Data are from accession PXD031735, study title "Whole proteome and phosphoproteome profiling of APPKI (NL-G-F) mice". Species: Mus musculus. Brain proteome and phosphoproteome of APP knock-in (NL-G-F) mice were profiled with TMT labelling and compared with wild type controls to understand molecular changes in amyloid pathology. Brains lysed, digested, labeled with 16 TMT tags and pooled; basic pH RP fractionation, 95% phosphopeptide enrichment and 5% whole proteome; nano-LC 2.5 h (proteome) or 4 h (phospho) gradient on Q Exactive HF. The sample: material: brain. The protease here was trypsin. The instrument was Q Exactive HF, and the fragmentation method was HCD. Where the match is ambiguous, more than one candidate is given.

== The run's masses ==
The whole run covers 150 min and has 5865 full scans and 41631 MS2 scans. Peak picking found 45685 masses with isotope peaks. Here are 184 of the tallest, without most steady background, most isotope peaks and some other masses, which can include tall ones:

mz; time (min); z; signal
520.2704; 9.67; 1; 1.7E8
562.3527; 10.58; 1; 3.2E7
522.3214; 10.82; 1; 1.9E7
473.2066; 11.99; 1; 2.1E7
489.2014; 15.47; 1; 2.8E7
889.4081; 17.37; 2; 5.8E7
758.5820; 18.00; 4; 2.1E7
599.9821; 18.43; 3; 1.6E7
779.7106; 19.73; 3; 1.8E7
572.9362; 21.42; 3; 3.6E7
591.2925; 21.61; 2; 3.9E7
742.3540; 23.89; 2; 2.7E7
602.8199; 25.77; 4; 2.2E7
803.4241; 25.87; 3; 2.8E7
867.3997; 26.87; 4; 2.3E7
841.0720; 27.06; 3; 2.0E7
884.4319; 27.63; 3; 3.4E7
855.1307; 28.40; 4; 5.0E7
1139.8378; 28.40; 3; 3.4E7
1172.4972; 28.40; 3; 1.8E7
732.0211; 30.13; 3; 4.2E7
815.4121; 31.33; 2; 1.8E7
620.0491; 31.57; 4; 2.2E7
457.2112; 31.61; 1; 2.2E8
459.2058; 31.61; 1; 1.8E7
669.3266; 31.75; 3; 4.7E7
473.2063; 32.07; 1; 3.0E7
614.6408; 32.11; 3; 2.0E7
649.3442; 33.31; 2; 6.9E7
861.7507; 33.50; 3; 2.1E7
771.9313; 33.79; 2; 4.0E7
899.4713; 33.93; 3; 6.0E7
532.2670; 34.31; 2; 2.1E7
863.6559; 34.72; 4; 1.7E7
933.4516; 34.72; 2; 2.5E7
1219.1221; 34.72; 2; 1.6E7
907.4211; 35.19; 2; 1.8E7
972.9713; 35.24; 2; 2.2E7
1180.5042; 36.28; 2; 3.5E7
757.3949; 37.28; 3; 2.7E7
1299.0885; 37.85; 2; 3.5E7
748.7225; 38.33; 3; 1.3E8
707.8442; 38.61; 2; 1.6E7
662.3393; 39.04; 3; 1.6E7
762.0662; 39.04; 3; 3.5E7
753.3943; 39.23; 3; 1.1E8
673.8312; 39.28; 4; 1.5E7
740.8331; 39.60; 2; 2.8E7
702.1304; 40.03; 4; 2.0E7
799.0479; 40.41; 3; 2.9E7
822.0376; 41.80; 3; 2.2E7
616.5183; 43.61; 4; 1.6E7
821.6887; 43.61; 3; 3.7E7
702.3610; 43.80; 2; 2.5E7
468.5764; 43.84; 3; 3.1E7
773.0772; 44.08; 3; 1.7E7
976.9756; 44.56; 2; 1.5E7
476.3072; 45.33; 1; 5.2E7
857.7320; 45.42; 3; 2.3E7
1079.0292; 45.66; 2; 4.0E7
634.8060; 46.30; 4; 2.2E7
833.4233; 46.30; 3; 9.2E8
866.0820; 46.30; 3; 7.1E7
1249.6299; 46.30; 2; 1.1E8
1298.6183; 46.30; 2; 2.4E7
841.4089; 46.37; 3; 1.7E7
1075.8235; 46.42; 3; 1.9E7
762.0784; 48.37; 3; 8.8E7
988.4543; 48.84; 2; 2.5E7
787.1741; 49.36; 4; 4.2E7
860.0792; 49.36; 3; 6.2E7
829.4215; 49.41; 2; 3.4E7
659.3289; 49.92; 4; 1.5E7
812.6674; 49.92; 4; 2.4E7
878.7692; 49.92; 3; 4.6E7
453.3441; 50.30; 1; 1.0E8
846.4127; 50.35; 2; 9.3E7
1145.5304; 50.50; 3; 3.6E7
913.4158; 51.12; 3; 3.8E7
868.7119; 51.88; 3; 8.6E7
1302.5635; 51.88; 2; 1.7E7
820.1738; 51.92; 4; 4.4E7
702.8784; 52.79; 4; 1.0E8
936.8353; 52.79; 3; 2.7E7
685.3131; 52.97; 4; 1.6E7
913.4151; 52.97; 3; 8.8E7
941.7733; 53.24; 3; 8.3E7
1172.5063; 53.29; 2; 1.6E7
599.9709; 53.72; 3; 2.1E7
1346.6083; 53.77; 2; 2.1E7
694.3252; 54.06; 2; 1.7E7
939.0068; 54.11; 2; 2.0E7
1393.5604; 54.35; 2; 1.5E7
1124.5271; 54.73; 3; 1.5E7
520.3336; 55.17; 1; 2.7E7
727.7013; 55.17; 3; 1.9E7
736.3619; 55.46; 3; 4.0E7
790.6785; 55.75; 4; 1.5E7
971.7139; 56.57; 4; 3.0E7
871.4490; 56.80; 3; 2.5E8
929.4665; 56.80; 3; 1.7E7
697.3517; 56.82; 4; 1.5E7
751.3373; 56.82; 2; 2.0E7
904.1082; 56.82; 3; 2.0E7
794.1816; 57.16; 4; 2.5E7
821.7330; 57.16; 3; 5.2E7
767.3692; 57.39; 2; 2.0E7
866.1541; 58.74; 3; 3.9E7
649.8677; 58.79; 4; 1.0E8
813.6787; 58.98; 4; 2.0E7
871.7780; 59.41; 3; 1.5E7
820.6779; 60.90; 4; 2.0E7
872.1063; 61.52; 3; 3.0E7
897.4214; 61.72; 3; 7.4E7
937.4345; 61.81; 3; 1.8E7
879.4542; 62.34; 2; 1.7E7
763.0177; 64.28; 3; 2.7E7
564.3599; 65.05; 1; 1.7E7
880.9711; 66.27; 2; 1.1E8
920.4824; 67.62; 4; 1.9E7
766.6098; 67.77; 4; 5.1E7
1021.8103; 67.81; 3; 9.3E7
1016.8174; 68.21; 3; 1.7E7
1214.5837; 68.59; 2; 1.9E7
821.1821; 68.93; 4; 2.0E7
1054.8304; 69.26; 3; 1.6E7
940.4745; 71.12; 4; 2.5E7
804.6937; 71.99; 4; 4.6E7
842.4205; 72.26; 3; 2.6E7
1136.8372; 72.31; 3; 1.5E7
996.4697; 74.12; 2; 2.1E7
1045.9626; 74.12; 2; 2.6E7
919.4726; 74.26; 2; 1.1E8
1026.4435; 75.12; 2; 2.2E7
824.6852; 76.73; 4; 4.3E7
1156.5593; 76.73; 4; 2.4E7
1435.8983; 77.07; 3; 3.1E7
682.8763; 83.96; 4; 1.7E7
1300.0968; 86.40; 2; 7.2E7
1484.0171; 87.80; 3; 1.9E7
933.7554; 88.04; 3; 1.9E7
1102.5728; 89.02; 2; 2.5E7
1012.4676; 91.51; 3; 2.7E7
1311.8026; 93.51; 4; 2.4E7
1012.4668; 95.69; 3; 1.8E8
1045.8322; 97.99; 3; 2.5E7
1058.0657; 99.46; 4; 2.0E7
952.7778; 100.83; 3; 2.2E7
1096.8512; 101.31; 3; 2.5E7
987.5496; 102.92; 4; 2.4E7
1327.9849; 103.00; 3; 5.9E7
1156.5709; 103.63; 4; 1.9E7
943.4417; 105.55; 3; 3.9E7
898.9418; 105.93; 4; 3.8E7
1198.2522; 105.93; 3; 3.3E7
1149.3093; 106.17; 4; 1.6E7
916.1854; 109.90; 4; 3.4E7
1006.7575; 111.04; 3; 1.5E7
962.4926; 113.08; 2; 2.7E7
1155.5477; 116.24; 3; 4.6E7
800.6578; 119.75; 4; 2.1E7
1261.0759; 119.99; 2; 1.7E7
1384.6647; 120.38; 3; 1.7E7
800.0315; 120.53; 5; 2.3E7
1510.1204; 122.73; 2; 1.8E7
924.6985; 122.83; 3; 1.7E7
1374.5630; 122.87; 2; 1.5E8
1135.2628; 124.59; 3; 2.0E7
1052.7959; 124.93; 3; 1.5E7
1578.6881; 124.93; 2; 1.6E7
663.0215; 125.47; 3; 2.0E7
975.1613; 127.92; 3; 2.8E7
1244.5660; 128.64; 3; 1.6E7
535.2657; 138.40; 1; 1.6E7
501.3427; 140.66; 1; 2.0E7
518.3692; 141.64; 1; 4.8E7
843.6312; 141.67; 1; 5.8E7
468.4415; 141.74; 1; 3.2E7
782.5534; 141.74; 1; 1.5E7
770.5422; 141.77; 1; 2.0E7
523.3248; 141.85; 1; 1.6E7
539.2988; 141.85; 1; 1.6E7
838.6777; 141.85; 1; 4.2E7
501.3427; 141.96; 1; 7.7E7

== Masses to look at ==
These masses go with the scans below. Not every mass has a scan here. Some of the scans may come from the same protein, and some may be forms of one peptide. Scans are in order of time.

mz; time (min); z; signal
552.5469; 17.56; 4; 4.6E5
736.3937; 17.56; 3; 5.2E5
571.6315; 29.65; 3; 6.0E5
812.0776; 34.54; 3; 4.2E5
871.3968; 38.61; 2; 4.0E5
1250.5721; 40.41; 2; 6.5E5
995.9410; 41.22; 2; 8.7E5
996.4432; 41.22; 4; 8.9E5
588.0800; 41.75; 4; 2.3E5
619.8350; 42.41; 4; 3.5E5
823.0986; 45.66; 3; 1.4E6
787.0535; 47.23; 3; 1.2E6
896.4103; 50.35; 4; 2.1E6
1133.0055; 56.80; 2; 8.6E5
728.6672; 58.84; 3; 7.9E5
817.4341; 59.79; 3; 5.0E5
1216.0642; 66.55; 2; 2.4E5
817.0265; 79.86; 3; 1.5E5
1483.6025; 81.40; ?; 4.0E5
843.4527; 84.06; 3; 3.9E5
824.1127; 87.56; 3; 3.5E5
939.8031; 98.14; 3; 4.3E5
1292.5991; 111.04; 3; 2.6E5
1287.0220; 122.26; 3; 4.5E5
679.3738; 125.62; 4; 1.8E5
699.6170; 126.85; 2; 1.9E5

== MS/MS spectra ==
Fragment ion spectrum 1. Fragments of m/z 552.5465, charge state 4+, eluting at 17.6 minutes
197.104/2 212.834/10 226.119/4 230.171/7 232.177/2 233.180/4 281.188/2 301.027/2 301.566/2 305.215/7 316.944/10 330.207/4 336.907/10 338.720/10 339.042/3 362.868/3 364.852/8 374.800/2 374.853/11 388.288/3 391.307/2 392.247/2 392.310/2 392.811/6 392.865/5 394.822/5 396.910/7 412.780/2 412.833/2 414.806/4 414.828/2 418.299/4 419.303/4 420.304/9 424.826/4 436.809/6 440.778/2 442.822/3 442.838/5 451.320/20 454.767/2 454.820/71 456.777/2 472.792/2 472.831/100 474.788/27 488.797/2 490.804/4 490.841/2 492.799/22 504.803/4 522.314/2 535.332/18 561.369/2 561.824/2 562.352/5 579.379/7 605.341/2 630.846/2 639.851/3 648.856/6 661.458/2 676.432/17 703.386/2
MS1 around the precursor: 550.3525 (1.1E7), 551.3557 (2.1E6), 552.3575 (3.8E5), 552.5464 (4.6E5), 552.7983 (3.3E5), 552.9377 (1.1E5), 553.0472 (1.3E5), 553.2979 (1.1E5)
Peak labels: 451.32 -> y1, 579.38 -> y2, 676.43 -> y3, 338.72 -> y3 2+, 392.25 -> b1, 412.78 -> b2 2+, 561.37 -> y2-H2O, 562.35 -> y2-NH3, 330.21 -> y3-NH3 2+, 504.80 -> b4-H3PO4 2+, 561.82 -> b5-H3PO4 2+, 605.34 -> b6-H3PO4 2+, 648.86 -> b7-H3PO4 2+, 305.22 -> whole tag
Hits:
* (tmtpro)-SK(tmtpro)S(ph)DNSSHPQK(tmtpro) (strong)

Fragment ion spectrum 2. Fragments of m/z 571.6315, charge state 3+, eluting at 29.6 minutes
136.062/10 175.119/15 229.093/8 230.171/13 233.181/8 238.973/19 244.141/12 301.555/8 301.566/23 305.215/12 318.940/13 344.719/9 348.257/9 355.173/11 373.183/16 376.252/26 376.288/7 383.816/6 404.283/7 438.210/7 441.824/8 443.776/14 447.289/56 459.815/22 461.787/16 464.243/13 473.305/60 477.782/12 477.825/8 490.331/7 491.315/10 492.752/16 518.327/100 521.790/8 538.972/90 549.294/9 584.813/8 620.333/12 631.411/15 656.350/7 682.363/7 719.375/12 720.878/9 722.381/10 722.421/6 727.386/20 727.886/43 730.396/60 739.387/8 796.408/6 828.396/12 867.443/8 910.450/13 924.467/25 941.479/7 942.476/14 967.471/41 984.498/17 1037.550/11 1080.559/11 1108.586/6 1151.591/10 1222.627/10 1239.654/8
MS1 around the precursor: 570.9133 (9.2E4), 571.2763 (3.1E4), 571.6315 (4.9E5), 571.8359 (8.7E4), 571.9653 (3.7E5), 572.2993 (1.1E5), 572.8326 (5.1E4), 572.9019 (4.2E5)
Peak labels: 175.12 -> y1, 376.25 -> b1, 447.29 -> b2, 518.33 -> b3, 631.41 -> b4, 244.14 -> y2-H3PO4, 373.18 -> y3-H3PO4, 464.24 -> y10-H3PO4 2+, 984.50 -> y11-H3PO4, 492.75 -> y11-H3PO4 2+, 549.29 -> y12-H3PO4 2+, 584.81 -> y13-H3PO4 2+, 1239.65 -> y14-H3PO4, 620.33 -> y14-H3PO4 2+, 348.26 -> a1, 490.33 -> a3, 538.97 -> parent-H3PO4 3+, 229.09 -> internal GGGG, 305.22 -> whole tag
Hits:
* (tmtpro)-AAALGGGGGGLRES(ph)R (very strong)

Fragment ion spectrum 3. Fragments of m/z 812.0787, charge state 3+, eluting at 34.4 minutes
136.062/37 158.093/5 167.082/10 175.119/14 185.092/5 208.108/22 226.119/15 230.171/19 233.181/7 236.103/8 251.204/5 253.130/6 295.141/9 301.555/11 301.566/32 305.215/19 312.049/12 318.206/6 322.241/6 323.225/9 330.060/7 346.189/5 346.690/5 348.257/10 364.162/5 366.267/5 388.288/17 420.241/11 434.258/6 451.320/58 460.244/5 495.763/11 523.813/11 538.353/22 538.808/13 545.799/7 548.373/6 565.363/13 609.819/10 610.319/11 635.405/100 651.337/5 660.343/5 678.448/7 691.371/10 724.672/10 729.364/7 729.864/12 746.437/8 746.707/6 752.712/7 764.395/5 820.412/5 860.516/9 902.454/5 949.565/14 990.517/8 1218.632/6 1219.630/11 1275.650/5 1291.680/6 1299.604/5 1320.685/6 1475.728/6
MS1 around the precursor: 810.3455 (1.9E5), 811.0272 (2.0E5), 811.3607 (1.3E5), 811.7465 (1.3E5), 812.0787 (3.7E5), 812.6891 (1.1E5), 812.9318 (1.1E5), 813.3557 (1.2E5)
Peak labels: 451.32 -> y1, 538.35 -> y2, 635.41 -> y3, 318.21 -> y3 2+, 860.52 -> y5, 420.24 -> b1, 691.37 -> b3, 346.19 -> b3 2+, 820.41 -> b4, 460.24 -> b5 2+, 990.52 -> b6, 495.76 -> b6 2+, 1218.63 -> b8, 609.82 -> b8 2+, 660.34 -> b9 2+, 746.44 -> y4-NH3, 902.45 -> b5-NH3, 651.34 -> b9-H2O 2+, 1475.73 -> b11-H3PO4, 305.22 -> whole tag, 346.69 -> b3 2+ isotope, 610.32 -> b8 2+ isotope, 1219.63 -> b8 isotope
Hits:
* (tmtpro)-DRDEVAVETS(ph)SPQPSK(tmtpro) as its M+1 isotope (strong)

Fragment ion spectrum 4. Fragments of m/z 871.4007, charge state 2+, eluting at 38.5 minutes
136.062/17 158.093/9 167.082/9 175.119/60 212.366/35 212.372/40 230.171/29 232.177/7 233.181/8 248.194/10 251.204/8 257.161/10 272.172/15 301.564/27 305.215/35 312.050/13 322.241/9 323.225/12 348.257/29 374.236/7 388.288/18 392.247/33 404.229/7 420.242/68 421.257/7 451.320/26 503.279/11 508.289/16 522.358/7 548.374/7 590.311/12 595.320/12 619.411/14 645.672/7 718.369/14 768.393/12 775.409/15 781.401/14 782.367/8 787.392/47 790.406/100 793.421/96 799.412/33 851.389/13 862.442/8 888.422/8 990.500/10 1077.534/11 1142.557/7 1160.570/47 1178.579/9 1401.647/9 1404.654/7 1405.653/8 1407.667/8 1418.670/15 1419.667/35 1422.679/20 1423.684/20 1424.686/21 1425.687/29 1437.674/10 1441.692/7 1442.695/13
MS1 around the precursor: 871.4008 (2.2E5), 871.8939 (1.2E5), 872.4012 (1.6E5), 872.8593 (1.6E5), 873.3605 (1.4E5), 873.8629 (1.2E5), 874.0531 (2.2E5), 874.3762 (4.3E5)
Peak labels: 175.12 -> y1, 421.26 -> y3, 508.29 -> y4, 595.32 -> y5, 793.42 -> y7, 420.24 -> b1, 782.37 -> b4, 158.09 -> y1-NH3, 257.16 -> y2-NH3, 404.23 -> y3-NH3, 775.41 -> y7-H2O, 862.44 -> y8-H3PO4, 990.50 -> y9-H3PO4, 1077.53 -> y10-H3PO4, 503.28 -> b2-CH4SO, 590.31 -> b3-CH4SO, 718.37 -> b4-CH4SO, 851.39 -> b5-H3PO4, 392.25 -> a1, 305.22 -> whole tag
Hits:
* (tmtpro)-DM(ox)SQS(ph)PTSSFVR (strong)

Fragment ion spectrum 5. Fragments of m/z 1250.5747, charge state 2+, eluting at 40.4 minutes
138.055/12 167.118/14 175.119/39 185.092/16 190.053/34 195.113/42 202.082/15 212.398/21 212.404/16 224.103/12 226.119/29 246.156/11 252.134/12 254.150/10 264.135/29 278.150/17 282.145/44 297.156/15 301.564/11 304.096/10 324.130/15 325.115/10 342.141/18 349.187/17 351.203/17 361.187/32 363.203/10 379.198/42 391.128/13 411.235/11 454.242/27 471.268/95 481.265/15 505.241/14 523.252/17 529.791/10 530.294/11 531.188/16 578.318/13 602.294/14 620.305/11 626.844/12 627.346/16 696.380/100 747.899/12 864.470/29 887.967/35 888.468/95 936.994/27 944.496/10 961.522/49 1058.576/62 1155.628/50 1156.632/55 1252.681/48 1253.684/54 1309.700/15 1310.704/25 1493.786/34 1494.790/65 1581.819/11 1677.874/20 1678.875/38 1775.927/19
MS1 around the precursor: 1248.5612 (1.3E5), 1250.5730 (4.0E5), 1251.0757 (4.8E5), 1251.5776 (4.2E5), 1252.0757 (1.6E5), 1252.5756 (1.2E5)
Peak labels: 175.12 -> y1, 246.16 -> y2, 471.27 -> y4, 696.38 -> y6, 864.47 -> y8, 961.52 -> y9, 1058.58 -> y10, 1155.63 -> y11, 1252.68 -> y12, 626.84 -> y12 2+, 1309.70 -> y13, 1493.79 -> y15, 1677.87 -> y17, 887.97 -> y18 2+, 190.05 -> b1, 304.10 -> b2, 391.13 -> b3, 454.24 -> y4-NH3, 944.50 -> y9-NH3, 531.19 -> b5-H3PO4, 167.12 -> internal PP-CO, 185.09 -> internal PS, 195.11 -> internal PP, 202.08 -> internal NS, 226.12 -> internal PQ, 252.13 -> internal GPP, 264.14 -> internal PPS-H2O, 282.15 -> internal PPS, 297.16 -> internal APQ, 349.19 -> internal GPPP, 363.20 -> internal PPPA, 379.20 -> internal PPPS, 523.25 -> internal PPSPSG, 627.35 -> y12 2+ isotope, 1156.63 -> y11 isotope, 1253.68 -> y12 isotope, 1678.88 -> y17 isotope
Hits:
* (ac)-M(ox)NSGT(ph)PPPSPSGPPPPPAPQPQAR (very strong)

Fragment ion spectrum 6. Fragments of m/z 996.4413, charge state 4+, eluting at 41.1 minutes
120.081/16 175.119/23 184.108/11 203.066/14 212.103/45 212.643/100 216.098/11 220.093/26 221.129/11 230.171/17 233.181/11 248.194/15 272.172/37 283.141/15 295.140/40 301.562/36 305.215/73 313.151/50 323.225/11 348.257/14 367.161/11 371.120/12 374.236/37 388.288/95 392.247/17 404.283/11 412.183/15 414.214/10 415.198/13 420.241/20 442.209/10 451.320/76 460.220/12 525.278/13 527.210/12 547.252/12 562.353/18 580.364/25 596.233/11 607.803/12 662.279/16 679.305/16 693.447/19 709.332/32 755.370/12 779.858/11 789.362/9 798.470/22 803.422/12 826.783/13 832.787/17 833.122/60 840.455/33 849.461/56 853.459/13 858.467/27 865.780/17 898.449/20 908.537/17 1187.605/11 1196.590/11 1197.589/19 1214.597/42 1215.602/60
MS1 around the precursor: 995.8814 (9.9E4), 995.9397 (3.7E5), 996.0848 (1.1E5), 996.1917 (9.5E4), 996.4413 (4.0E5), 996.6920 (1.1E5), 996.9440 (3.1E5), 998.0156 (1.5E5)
Peak labels: none
Hits: no reliable match

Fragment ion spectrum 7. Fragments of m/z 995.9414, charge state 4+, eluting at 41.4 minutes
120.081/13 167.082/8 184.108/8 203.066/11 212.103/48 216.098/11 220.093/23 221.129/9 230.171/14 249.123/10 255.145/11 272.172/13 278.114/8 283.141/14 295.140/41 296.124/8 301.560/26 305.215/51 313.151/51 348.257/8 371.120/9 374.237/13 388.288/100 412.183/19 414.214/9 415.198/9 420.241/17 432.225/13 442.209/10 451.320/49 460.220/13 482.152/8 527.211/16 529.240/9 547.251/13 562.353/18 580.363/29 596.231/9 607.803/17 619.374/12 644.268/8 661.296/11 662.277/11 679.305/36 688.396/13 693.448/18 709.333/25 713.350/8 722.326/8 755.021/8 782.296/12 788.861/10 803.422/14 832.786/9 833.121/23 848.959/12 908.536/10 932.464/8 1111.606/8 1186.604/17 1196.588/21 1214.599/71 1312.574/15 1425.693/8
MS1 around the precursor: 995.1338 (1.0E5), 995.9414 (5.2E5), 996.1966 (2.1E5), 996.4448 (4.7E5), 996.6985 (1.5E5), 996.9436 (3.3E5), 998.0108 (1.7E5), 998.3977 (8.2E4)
Peak labels: 451.32 -> y1, 580.36 -> y2, 693.45 -> y3, 908.54 -> y5, 420.24 -> b1, 709.33 -> b4, 562.35 -> y2-H2O, 305.22 -> whole tag
Hits:
* (tmtpro)-DSSDS(ph)GVRSNESS(ph)PNHSLHNEAADDSQLEK(tmtpro) (very weak)
* (tmtpro)-DSSDSGVRSNESS(ph)PNHS(ph)LHNEAADDSQLEK(tmtpro) (very weak)
* (tmtpro)-DSSDSGVRS(ph)NESS(ph)PNHSLHNEAADDSQLEK(tmtpro) (very weak)
* (tmtpro)-DSSDS(ph)GVRSNESSPNHS(ph)LHNEAADDSQLEK(tmtpro) (very weak)
Positional isomers that this scan does not fully resolve.

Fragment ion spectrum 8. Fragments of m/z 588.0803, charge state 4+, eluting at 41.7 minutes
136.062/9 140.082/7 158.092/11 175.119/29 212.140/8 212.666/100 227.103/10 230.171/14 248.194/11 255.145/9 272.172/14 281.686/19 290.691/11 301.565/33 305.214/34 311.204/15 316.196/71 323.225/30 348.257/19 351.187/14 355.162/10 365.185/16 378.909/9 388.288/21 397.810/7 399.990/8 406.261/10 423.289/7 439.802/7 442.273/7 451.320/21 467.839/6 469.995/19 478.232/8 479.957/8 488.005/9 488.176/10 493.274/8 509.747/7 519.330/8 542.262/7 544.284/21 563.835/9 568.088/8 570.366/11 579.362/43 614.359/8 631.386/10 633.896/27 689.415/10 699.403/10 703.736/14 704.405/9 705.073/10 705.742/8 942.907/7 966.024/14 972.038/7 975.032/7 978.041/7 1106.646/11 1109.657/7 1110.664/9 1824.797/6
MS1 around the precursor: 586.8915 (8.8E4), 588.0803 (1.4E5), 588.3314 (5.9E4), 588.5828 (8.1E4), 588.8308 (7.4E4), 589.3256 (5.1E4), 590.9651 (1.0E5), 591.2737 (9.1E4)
Peak labels: 175.12 -> y1, 272.17 -> y2, 579.36 -> y5, 633.90 -> y9 2+, 406.26 -> b1, 281.69 -> b2 2+, 365.19 -> b3 2+, 478.23 -> b5 2+, 542.26 -> b6 2+, 158.09 -> y1-NH3, 255.15 -> y2-NH3, 689.42 -> y10-NH3 2+, 631.39 -> b3-H3PO4, 316.20 -> b3-H3PO4 2+, 493.27 -> b6-H3PO4 2+, 355.16 -> internal PEQ, 305.21 -> whole tag
Hits:
* (tmtpro)-TRS(ph)PEQPGTK(tmtpro)PPLPR (very strong)

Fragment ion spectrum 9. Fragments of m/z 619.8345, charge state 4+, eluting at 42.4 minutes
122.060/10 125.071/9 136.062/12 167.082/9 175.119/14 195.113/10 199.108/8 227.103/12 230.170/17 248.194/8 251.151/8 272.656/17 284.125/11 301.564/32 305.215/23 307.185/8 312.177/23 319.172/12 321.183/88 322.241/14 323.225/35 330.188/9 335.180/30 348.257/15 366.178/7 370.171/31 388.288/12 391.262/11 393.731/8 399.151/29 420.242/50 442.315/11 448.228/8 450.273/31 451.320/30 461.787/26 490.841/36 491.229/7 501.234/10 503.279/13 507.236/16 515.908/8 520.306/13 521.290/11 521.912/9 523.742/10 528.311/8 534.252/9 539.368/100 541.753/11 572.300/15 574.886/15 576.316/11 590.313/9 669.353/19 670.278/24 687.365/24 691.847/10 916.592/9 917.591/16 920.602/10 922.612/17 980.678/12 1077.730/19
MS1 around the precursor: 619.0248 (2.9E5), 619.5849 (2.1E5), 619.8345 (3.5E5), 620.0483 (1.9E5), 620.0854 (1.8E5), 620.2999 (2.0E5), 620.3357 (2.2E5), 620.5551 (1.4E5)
Peak labels: 451.32 -> y1, 442.32 -> y2 2+, 980.68 -> y3, 490.84 -> y3 2+, 1077.73 -> y4, 539.37 -> y4 2+, 574.89 -> y5 2+, 420.24 -> b1, 503.28 -> b2-CH4SO, 670.28 -> b3-CH4SO, 284.13 -> internal PEG, 399.15 -> internal PEGD, 305.22 -> whole tag
Hits:
* (tmtpro)-DM(ox)S(ph)PPEGDVAPPK(tmtpro)K(tmtpro) (strong)

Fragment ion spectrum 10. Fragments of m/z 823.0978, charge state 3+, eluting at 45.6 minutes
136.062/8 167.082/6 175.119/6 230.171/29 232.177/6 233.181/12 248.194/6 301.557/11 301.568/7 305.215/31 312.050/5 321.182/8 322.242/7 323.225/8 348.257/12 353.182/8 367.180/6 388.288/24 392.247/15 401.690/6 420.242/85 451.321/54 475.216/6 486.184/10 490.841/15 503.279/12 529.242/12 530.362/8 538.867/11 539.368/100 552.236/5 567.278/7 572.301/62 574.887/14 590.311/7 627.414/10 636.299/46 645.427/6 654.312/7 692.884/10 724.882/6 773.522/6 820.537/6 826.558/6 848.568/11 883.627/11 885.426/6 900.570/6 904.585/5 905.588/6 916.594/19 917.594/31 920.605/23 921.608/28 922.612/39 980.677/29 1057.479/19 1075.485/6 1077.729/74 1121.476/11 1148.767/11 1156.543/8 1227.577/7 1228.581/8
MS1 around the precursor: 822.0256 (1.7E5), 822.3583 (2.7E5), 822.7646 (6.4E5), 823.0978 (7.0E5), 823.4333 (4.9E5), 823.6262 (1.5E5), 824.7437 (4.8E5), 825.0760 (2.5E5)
Peak labels: 451.32 -> y1, 883.63 -> y2, 980.68 -> y3, 490.84 -> y3 2+, 1077.73 -> y4, 539.37 -> y4 2+, 1148.77 -> y5, 574.89 -> y5 2+, 420.24 -> b1, 567.28 -> b2, 503.28 -> b2-CH4SO, 636.30 -> b3-H3PO4, 1121.48 -> b8-H3PO4, 392.25 -> a1, 486.18 -> internal PSEGD, 530.36 -> internal PK(tmtpro), 627.41 -> internal PPK(tmtpro), 305.22 -> whole tag
Hits:
* (tmtpro)-DM(ox)S(ph)PSEGDVAPPK(tmtpro)K(tmtpro) as its M+1 isotope (moderate)
* (tmtpro)-DM(ox)SPS(ph)EGDVAPPK(tmtpro)K(tmtpro) as its M+1 isotope (very weak)
Positional isomers that this scan does not fully resolve.

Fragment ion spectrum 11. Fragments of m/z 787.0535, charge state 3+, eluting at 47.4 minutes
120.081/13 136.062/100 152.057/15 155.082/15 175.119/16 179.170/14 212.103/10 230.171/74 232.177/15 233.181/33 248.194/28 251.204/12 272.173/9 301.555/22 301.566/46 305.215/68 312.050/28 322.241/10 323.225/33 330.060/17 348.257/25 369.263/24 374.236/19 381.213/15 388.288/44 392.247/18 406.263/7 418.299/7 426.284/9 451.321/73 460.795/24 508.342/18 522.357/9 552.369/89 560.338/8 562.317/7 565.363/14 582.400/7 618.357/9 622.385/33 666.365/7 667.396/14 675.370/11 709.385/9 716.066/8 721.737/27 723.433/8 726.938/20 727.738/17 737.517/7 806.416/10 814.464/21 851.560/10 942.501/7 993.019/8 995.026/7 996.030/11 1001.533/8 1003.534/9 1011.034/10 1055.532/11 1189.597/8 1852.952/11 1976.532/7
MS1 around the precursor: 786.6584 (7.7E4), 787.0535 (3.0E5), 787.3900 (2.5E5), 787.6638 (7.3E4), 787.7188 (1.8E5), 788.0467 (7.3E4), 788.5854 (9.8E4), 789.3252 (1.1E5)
Peak labels: 451.32 -> y1, 552.37 -> y2, 667.40 -> y3, 814.46 -> y4, 737.52 -> b1, 369.26 -> b1 2+, 851.56 -> b2, 426.28 -> b2 2+, 1055.53 -> y7-H3PO4, 1001.53 -> b3-NH3, 460.80 -> b3-H3PO4 2+, 120.08 -> immonium F, 305.22 -> whole tag
Hits:
* (tmtpro)-K(tmtpro)NS(ph)TSGS(ph)DFDTK(tmtpro) (weak)
* (tmtpro)-K(tmtpro)NS(ph)TS(ph)GSDFDTK(tmtpro) (very weak)
* (tmtpro)-K(tmtpro)NS(ph)T(ph)SGSDFDTK(tmtpro) (very weak)
Positional isomers that this scan does not fully resolve.

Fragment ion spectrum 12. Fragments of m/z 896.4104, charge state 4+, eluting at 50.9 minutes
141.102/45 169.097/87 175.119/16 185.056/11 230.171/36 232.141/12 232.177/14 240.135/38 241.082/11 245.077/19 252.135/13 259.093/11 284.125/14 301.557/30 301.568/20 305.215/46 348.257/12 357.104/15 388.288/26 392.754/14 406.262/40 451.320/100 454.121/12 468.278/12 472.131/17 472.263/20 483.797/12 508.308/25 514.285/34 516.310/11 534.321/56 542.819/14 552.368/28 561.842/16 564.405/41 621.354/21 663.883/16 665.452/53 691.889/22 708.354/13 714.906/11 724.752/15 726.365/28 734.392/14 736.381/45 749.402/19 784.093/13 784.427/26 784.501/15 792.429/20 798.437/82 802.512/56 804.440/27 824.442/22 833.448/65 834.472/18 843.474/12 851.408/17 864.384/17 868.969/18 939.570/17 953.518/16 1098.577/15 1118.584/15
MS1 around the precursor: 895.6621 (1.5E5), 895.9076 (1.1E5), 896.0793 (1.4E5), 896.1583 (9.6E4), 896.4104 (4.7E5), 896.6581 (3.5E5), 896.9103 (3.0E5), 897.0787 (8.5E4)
Peak labels: 451.32 -> y1, 564.41 -> y2, 665.45 -> y3, 802.51 -> y4, 939.57 -> y5, 691.89 -> y9 2+, 749.40 -> y10 2+, 833.45 -> y12 2+, 868.97 -> y13 2+, 406.26 -> b1, 534.32 -> b2, 621.35 -> b3, 736.38 -> b4, 851.41 -> b5, 784.50 -> y4-H2O, 392.75 -> y4-H2O 2+, 824.44 -> y12-H2O 2+, 516.31 -> b2-H2O, 240.14 -> internal PAA, 284.13 -> internal PAD, 305.22 -> whole tag
Hits:
* (tmtpro)-TQSDDS(ph)GDDDEEPAAPADNSELHHTLK(tmtpro) (very strong)

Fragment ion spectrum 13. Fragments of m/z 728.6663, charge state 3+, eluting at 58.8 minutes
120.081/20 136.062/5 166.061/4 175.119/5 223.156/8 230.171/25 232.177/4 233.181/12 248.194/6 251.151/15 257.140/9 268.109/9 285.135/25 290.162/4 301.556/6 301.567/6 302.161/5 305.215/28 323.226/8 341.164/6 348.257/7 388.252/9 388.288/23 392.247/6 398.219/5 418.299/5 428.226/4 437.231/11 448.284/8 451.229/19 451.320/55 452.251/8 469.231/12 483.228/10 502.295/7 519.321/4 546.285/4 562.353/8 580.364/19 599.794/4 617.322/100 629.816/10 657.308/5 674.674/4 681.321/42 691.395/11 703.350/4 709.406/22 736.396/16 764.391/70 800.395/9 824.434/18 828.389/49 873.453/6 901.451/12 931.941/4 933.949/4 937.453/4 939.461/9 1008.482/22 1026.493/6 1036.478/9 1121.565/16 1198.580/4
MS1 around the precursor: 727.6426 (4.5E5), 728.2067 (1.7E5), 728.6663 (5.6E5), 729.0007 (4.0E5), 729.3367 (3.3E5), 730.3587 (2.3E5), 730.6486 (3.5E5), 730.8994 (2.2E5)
Peak labels: 451.32 -> y1, 580.36 -> y2, 709.41 -> y3, 824.43 -> y4, 939.46 -> y5, 452.25 -> b1, 681.32 -> b3, 828.39 -> b4, 483.23 -> b5 2+, 562.35 -> y2-H2O, 691.40 -> y3-H2O, 1008.48 -> y6-H3PO4, 1121.57 -> y7-H3PO4, 629.82 -> y8-H3PO4 2+, 703.35 -> y9-H3PO4 2+, 502.30 -> b2-CH4SO, 617.32 -> b3-CH4SO, 764.39 -> b4-CH4SO, 901.45 -> b5-CH4SO, 800.40 -> a4, 398.22 -> internal FHI, 120.08 -> immonium F, 305.22 -> whole tag
Hits:
* (tmtpro)-M(ox)NDFHIS(ph)DDEEK(tmtpro) (very strong)

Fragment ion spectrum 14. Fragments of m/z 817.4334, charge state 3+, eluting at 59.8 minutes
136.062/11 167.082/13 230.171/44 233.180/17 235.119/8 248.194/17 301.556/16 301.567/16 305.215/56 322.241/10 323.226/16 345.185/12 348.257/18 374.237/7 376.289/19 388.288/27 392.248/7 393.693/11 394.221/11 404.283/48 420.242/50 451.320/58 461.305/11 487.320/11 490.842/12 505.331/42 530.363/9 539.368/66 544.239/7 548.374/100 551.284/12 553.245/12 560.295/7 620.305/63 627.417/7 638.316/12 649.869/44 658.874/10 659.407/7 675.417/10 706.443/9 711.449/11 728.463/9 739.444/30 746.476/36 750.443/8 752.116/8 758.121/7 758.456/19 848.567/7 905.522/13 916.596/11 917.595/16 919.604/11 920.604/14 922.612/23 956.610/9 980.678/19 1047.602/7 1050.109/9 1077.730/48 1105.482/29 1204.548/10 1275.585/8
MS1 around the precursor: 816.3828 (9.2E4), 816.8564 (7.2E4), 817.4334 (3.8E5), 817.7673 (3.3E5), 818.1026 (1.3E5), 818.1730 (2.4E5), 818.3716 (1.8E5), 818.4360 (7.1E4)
Peak labels: 451.32 -> y1, 980.68 -> y3, 490.84 -> y3 2+, 1077.73 -> y4, 539.37 -> y4 2+, 420.24 -> b1, 551.28 -> b2, 638.32 -> b3, 620.31 -> b3-H2O, 1105.48 -> b8-H3PO4, 1204.55 -> b9-H3PO4, 1275.59 -> b10-H3PO4, 392.25 -> a1, 627.42 -> internal PPK(tmtpro), 305.22 -> whole tag
Hits:
* (tmtpro)-DMSPS(ph)EGDVAPPK(tmtpro)K(tmtpro) (moderate)
* (tmtpro)-DMS(ph)PSEGDVAPPK(tmtpro)K(tmtpro) (very weak)
Positional isomers that this scan does not fully resolve.

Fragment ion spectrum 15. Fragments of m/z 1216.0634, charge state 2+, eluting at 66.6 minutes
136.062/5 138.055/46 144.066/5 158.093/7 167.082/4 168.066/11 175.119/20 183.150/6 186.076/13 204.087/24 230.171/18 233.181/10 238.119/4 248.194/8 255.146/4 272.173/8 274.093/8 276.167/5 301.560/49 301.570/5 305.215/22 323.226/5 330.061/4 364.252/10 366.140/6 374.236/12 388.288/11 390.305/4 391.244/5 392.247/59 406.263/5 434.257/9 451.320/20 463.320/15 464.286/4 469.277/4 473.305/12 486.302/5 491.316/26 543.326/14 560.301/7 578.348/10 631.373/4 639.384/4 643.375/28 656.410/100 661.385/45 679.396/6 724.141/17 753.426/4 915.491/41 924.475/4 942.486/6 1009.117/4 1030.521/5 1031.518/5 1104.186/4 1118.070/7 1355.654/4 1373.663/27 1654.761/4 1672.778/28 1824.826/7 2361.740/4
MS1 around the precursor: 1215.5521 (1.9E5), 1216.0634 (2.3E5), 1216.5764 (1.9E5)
Peak labels: 175.12 -> y1, 276.17 -> y2, 486.30 -> y4, 543.33 -> y5, 656.41 -> y6, 915.49 -> y9, 1030.52 -> y10, 1373.66 -> y14, 1672.78 -> y17, 392.25 -> b1, 491.32 -> b2, 578.35 -> b3, 158.09 -> y1-NH3, 469.28 -> y4-NH3, 639.38 -> y6-NH3, 753.43 -> y7-H2O, 1355.65 -> y14-H2O, 1654.76 -> y17-H2O, 473.31 -> b2-H2O, 661.39 -> b4-H3PO4, 364.25 -> a1, 463.32 -> a2, 305.22 -> whole tag, 1031.52 -> y10 isotope
Hits:
* (tmtpro)-SVST(ph)PSDAGSQDSGDLGPLTR (moderate)
* (tmtpro)-SVSTPS(ph)DAGSQDSGDLGPLTR (very weak)
Positional isomers that this scan does not fully resolve.

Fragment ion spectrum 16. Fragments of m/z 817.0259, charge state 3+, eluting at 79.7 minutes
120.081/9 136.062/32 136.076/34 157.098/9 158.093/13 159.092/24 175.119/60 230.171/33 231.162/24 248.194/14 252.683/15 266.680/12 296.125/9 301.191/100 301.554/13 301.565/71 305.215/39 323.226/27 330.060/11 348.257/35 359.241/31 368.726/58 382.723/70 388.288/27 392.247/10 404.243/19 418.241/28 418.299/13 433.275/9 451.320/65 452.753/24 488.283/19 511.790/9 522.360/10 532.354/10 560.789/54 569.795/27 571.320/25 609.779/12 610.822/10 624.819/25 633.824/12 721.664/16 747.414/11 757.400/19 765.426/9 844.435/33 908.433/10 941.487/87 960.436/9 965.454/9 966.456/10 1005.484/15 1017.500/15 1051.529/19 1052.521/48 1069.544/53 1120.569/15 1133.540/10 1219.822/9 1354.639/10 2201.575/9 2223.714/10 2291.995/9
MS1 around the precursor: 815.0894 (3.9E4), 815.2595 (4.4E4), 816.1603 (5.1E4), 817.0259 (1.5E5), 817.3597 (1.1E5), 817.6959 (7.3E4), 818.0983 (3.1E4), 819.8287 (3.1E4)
Peak labels: 175.12 -> y1, 359.24 -> y3, 488.28 -> y4, 908.43 -> y7, 1005.48 -> y8, 1133.54 -> y9, 231.16 -> b1 2+, 532.35 -> b2, 266.68 -> b2 2+, 158.09 -> y1-NH3, 571.32 -> y5-CH4SO, 757.40 -> y6-CH4SO, 844.44 -> y7-CH4SO, 941.49 -> y8-CH4SO, 1069.54 -> y9-CH4SO, 301.19 -> b3-H3PO4 2+, 382.72 -> b4-H3PO4 2+, 418.24 -> b5-H3PO4 2+, 609.78 -> b8-H3PO4 2+, 136.08 -> immonium Y, 159.09 -> immonium W, 305.22 -> whole tag
Hits:
* (tmtpro)-RAS(ph)YAST(ph)DQPSWM(ox)ELAR (weak)
* (tmtpro)-RAS(ph)YAS(ph)TDQPSWM(ox)ELAR (very weak)
Positional isomers that this scan does not fully resolve.

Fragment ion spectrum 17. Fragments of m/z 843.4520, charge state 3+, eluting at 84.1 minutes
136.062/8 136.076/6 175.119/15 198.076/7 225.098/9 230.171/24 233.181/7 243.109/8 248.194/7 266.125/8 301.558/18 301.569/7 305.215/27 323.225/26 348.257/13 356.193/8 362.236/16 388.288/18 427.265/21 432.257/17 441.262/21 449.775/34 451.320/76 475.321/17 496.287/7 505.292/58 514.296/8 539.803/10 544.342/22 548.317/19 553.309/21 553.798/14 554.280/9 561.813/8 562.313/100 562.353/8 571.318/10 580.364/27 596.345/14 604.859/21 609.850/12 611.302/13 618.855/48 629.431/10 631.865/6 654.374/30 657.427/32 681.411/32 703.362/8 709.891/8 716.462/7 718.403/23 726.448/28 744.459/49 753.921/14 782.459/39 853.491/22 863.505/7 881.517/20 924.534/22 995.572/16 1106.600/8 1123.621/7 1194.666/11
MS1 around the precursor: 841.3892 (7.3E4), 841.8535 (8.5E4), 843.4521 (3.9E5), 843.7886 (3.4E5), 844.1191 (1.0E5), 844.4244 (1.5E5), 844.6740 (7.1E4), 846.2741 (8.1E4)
Peak labels: 451.32 -> y1, 580.36 -> y2, 681.41 -> y3, 782.46 -> y4, 853.49 -> y5, 924.53 -> y6, 995.57 -> y7, 1123.62 -> y8, 562.31 -> y8 2+, 1194.67 -> y9, 654.37 -> y10 2+, 362.24 -> b1, 475.32 -> b2, 554.28 -> b7 2+, 611.30 -> b8 2+, 703.36 -> b10 2+, 562.35 -> y2-H2O, 1106.60 -> y8-NH3, 553.31 -> y8-H2O 2+, 544.34 -> b3-H3PO4, 657.43 -> b4-H3PO4, 744.46 -> b5-H3PO4, 881.52 -> b6-H3PO4, 441.26 -> b6-H3PO4 2+, 505.29 -> b7-H3PO4 2+, 618.86 -> b9-H3PO4 2+, 718.40 -> b11-H3PO4 2+, 753.92 -> b12-H3PO4 2+, 225.10 -> internal SH, 243.11 -> internal QN, 266.13 -> internal HQ, 356.19 -> internal QNL, 305.22 -> whole tag
Hits:
* (tmtpro)-GIS(ph)LSHQNLAQAAATTEK(tmtpro) (weak)
* (tmtpro)-GISLS(ph)HQNLAQAAATTEK(tmtpro) (weak)
Positional isomers that this scan does not fully resolve.

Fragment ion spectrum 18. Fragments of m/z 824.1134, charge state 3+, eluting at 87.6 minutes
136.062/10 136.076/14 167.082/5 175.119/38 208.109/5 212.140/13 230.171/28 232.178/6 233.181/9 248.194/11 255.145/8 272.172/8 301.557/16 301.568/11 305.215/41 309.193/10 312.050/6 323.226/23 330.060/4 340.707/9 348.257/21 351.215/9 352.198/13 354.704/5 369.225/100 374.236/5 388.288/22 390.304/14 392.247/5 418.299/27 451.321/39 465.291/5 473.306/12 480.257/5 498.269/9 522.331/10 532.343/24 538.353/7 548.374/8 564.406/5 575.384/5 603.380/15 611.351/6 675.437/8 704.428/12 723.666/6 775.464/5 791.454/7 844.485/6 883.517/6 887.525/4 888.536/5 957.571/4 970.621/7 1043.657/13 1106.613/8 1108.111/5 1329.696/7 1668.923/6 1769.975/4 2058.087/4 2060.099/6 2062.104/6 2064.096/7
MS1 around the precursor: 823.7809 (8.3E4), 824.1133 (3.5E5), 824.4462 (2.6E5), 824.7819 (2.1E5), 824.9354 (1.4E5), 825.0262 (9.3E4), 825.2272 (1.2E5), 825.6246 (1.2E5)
Peak labels: 175.12 -> y1, 272.17 -> y2, 369.23 -> y3, 498.27 -> y4, 611.35 -> y5, 1043.66 -> y6, 522.33 -> y6 2+, 418.30 -> b1, 532.34 -> b2, 603.38 -> b3, 704.43 -> b4, 775.46 -> b5, 255.15 -> y2-NH3, 351.22 -> y3-H2O, 352.20 -> y3-NH3, 480.26 -> y4-H2O, 1668.92 -> y12-H3PO4, 1769.98 -> y13-H3PO4, 844.49 -> b6-H3PO4, 957.57 -> b7-H3PO4, 1329.70 -> b10-H3PO4, 390.30 -> a1, 575.38 -> a3, 791.45 -> parent-H3PO4 3+, 675.44 -> internal K(tmtpro)IE, 305.22 -> whole tag
Hits:
* (tmtpro)-LNATAS(ph)LEQDK(tmtpro)IEPPR (very strong)

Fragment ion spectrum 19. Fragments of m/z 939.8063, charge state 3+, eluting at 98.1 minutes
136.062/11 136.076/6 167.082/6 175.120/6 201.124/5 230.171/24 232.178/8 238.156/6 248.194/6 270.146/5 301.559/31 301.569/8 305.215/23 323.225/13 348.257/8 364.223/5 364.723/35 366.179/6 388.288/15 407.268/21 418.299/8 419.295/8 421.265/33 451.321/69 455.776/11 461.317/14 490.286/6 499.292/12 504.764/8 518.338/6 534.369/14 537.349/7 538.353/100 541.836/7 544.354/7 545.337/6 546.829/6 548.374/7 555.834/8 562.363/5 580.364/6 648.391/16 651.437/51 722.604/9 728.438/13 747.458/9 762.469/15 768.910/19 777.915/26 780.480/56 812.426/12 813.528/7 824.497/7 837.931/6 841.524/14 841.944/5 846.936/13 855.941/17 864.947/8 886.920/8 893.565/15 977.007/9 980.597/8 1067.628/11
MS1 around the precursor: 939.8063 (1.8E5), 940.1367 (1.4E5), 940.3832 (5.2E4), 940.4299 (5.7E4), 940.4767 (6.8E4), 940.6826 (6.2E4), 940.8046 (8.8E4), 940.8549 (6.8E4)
Peak labels: 451.32 -> y1, 538.35 -> y2, 651.44 -> y3, 780.48 -> y4, 893.57 -> y5, 980.60 -> y6, 1067.63 -> y7, 461.32 -> b1, 562.36 -> b2, 762.47 -> y4-H2O, 544.35 -> b2-H2O, 545.34 -> b2-NH3, 728.44 -> b4-H3PO4, 364.72 -> b4-H3PO4 2+, 841.52 -> b5-H3PO4, 421.27 -> b5-H3PO4 2+, 504.76 -> b6-H3PO4 2+, 534.37 -> a2, 201.12 -> internal SL, 305.22 -> whole tag
Hits:
* (tmtpro)-RTPS(ph)LS(ph)SLNSQDSSIEISK(tmtpro) (strong)
* (tmtpro)-RTPS(ph)LSS(ph)LNSQDSSIEISK(tmtpro) (very weak)
* (tmtpro)-RTPS(ph)LSSLNS(ph)QDSSIEISK(tmtpro) (very weak)
Positional isomers that this scan does not fully resolve.

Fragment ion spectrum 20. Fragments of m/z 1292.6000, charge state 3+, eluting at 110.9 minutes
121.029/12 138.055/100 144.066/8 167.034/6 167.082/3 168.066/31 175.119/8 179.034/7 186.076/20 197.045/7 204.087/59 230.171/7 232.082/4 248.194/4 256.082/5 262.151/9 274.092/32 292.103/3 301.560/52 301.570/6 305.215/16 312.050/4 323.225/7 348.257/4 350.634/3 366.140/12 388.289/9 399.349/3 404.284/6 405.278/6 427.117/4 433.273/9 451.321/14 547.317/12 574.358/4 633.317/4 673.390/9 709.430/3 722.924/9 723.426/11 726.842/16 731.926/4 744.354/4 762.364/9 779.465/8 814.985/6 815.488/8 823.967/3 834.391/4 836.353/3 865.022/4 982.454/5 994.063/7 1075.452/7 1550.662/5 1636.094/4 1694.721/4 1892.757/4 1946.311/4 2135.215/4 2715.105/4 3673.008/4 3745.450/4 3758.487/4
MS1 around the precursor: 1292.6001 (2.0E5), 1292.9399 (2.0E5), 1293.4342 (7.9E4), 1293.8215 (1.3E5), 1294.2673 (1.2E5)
Peak labels: 175.12 -> y1, 262.15 -> y2, 633.32 -> y5, 762.36 -> y6, 433.27 -> b1, 547.32 -> b2, 574.36 -> b5 2+, 744.35 -> y6-H2O, 1075.45 -> y9-H3PO4, 673.39 -> b7-H3PO4 2+, 722.92 -> b8-H3PO4 2+, 779.47 -> b9-H3PO4 2+, 814.99 -> b10-H3PO4 2+, 405.28 -> a1, 305.22 -> whole tag, 723.43 -> b8-H3PO4 2+ isotope, 815.49 -> b10-H3PO4 2+ isotope
Hits:
* (tmtpro)-QNPAK(tmtpro)S(ph)EVIAVEESGPVYDS(ph)EDELEESR as its M+1 isotope (moderate)
* (tmtpro)-QNPAK(tmtpro)S(ph)EVIAVEES(ph)GPVYDSEDELEESR as its M+1 isotope (very weak)
* (tmtpro)-QNPAK(tmtpro)S(ph)EVIAVEESGPVY(ph)DSEDELEESR as its M+1 isotope (very weak)
Positional isomers that this scan does not fully resolve.

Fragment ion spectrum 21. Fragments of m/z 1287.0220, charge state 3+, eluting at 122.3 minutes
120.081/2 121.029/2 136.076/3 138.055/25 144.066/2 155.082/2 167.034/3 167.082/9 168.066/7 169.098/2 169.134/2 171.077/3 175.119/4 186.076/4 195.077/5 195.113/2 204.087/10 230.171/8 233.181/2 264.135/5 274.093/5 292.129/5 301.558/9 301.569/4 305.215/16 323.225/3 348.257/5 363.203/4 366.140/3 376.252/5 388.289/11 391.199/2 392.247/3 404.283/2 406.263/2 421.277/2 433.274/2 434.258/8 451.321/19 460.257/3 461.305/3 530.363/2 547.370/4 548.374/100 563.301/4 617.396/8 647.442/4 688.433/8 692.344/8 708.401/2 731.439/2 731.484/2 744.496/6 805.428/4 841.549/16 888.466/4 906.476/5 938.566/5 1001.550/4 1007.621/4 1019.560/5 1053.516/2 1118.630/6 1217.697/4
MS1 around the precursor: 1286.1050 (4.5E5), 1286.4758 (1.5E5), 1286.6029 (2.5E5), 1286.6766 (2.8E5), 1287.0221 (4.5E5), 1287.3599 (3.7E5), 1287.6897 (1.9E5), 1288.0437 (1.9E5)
Peak labels: 451.32 -> y1, 548.37 -> y2, 647.44 -> y3, 744.50 -> y4, 841.55 -> y5, 421.28 -> y5 2+, 434.26 -> b1, 563.30 -> b2, 692.34 -> b3, 805.43 -> b4, 906.48 -> b5, 1019.56 -> b6, 1118.63 -> b7, 1217.70 -> b8, 530.36 -> y2-H2O, 1007.62 -> y7-H3PO4, 888.47 -> b5-H2O, 1001.55 -> b6-H2O, 406.26 -> a1, 169.10 -> internal AP, 195.11 -> internal PP, 305.22 -> whole tag
Hits:
* (tmtpro)-EEELTLVVVPRPEGVGTESSTAPAPS(ph)PPVPK(tmtpro) as its M+1 isotope (moderate)

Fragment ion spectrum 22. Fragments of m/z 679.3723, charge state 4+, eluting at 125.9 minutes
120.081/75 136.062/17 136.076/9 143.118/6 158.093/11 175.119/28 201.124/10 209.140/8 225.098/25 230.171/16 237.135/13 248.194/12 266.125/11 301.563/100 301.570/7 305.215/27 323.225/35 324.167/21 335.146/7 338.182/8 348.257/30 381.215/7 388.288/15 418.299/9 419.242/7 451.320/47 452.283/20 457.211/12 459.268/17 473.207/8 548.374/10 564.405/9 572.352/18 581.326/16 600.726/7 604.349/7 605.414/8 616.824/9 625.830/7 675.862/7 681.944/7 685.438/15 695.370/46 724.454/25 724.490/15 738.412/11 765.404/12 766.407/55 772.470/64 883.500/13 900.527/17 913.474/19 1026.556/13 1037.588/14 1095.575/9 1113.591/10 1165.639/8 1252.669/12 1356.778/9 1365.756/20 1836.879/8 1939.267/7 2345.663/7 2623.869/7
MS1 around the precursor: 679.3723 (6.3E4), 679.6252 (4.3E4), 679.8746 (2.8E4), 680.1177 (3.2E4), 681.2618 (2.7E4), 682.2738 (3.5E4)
Peak labels: 175.12 -> y1, 459.27 -> y4, 572.35 -> y5, 685.44 -> y6, 772.47 -> y7, 900.53 -> y8, 1037.59 -> y9, 1165.64 -> y10, 1252.67 -> y11, 1365.76 -> y12, 452.28 -> b1, 581.33 -> b2, 695.37 -> b3, 766.41 -> b4, 913.47 -> b5, 1026.56 -> b6, 1113.59 -> b7, 625.83 -> b8 2+, 158.09 -> y1-NH3, 883.50 -> y8-NH3, 1095.58 -> b7-H2O, 616.82 -> b8-H2O 2+, 738.41 -> a4, 201.12 -> internal LS, 209.14 -> internal HV-CO, 225.10 -> internal SH, 237.14 -> internal HV, 266.13 -> internal QH, 324.17 -> internal SHV, 338.18 -> internal LSH, 120.08 -> immonium F, 305.22 -> whole tag
Hits:
* (tmtpro)-FENAFLSHVISQHQSLLGNIR (very strong)

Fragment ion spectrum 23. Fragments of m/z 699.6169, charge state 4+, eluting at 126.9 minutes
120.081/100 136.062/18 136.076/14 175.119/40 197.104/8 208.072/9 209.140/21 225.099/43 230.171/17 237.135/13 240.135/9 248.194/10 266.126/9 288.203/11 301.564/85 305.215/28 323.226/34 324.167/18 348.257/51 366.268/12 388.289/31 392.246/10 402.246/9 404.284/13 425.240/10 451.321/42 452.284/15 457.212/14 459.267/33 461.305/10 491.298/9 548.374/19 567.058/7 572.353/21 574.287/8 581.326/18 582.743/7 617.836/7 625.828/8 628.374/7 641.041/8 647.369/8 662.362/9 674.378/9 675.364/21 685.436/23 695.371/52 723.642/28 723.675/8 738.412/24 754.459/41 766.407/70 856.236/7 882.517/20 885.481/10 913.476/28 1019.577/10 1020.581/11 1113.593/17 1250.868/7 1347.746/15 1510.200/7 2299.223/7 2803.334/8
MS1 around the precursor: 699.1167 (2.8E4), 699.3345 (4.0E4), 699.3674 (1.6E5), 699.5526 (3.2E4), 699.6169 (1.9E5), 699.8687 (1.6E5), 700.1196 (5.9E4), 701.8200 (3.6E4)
Peak labels: 175.12 -> y1, 288.20 -> y2, 402.25 -> y3, 459.27 -> y4, 572.35 -> y5, 685.44 -> y6, 452.28 -> b1, 581.33 -> b2, 695.37 -> b3, 766.41 -> b4, 913.48 -> b5, 1113.59 -> b7, 625.83 -> b8 2+, 675.36 -> b9 2+, 754.46 -> y7-H3PO4, 882.52 -> y8-H3PO4, 1019.58 -> y9-H3PO4, 617.84 -> y11-H3PO4 2+, 1347.75 -> y12-H3PO4, 674.38 -> y12-H3PO4 2+, 738.41 -> a4, 885.48 -> a5, 197.10 -> internal SH-CO, 209.14 -> internal HV-CO, 225.10 -> internal SH, 237.14 -> internal HV, 266.13 -> internal QH, 324.17 -> internal SHV, 120.08 -> immonium F, 305.22 -> whole tag, 1020.58 -> y9-H3PO4 isotope
Hits:
* (tmtpro)-FENAFLSHVISQHQS(ph)LLGNIR as its M+1 isotope (very strong)

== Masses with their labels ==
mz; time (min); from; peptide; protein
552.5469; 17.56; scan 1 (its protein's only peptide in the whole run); (tmtpro)-SK(tmtpro)S(ph)DNSSHPQK(tmtpro); S1pr1 (rests on one peptide)
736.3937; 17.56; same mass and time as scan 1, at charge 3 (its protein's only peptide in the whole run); (tmtpro)-SK(tmtpro)S(ph)DNSSHPQK(tmtpro); S1pr1 (rests on one peptide)
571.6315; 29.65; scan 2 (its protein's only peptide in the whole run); (tmtpro)-AAALGGGGGGLRES(ph)R; Kcnq5 (rests on one peptide)
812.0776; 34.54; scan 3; (tmtpro)-DRDEVAVETS(ph)SPQPSK(tmtpro) as its M+1 isotope; -
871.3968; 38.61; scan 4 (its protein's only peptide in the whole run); (tmtpro)-DM(ox)SQS(ph)PTSSFVR; Dock10 (rests on one peptide)
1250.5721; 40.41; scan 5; (ac)-M(ox)NSGT(ph)PPPSPSGPPPPPAPQPQAR; Wfs1
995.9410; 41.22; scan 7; (tmtpro)-DSSDS(ph)GVRSNESS(ph)PNHSLHNEAADDSQLEK(tmtpro) (only a guess); Kidins220, if the peptide is right
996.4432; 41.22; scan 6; unassigned; -
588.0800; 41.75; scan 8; (tmtpro)-TRS(ph)PEQPGTK(tmtpro)PPLPR; Cracdl
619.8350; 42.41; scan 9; (tmtpro)-DM(ox)S(ph)PPEGDVAPPK(tmtpro)K(tmtpro); Cracdl
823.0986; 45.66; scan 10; (tmtpro)-DM(ox)S(ph)PSEGDVAPPK(tmtpro)K(tmtpro) as its M+1 isotope (site uncertain); Cracdl
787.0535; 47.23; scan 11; (tmtpro)-K(tmtpro)NS(ph)TSGS(ph)DFDTK(tmtpro) (site uncertain); Atrx
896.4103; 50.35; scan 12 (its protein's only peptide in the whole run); (tmtpro)-TQSDDS(ph)GDDDEEPAAPADNSELHHTLK(tmtpro); Osbp2 (rests on one peptide)
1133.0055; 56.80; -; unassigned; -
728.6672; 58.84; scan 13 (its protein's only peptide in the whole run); (tmtpro)-M(ox)NDFHIS(ph)DDEEK(tmtpro); Map9 (rests on one peptide)
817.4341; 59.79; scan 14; (tmtpro)-DMSPS(ph)EGDVAPPK(tmtpro)K(tmtpro) (site uncertain); Cracdl
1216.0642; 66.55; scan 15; (tmtpro)-SVST(ph)PSDAGSQDSGDLGPLTR (site uncertain); Dync1i1
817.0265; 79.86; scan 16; (tmtpro)-RAS(ph)YAST(ph)DQPSWM(ox)ELAR (site uncertain); Cracdl
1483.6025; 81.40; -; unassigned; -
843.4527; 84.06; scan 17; (tmtpro)-GIS(ph)LSHQNLAQAAATTEK(tmtpro) (site uncertain); Cracdl
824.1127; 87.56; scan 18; (tmtpro)-LNATAS(ph)LEQDK(tmtpro)IEPPR; Wfs1
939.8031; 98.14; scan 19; (tmtpro)-RTPS(ph)LS(ph)SLNSQDSSIEISK(tmtpro) (site uncertain); Kidins220
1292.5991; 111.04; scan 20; (tmtpro)-QNPAK(tmtpro)S(ph)EVIAVEESGPVYDS(ph)EDELEESR as its M+1 isotope (site uncertain); Cracdl
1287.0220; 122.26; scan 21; (tmtpro)-EEELTLVVVPRPEGVGTESSTAPAPS(ph)PPVPK(tmtpro) as its M+1 isotope (uncertain); Cracdl, if the peptide is right
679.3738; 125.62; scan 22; (tmtpro)-FENAFLSHVISQHQSLLGNIR; Atp5f1a
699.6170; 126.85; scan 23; (tmtpro)-FENAFLSHVISQHQS(ph)LLGNIR as its M+1 isotope; Atp5f1a

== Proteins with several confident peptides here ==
- Scans 5 and 18: 2 peptides of Wolframin (Wfs1, P56695). These scans cover residues 1-24 and 27-42 of its 890 residues.
- Scans 8, 9, 10, 14, 16, 17 and 20: 6 peptides of Capping protein inhibiting regulator of actin like (Cracdl, E9Q3M9). These scans cover residues 56-83, 505-518, 568-581, 959-973, 1121-1138 and 1145-1161 of its 1175 residues. Scan 21 may belong here too.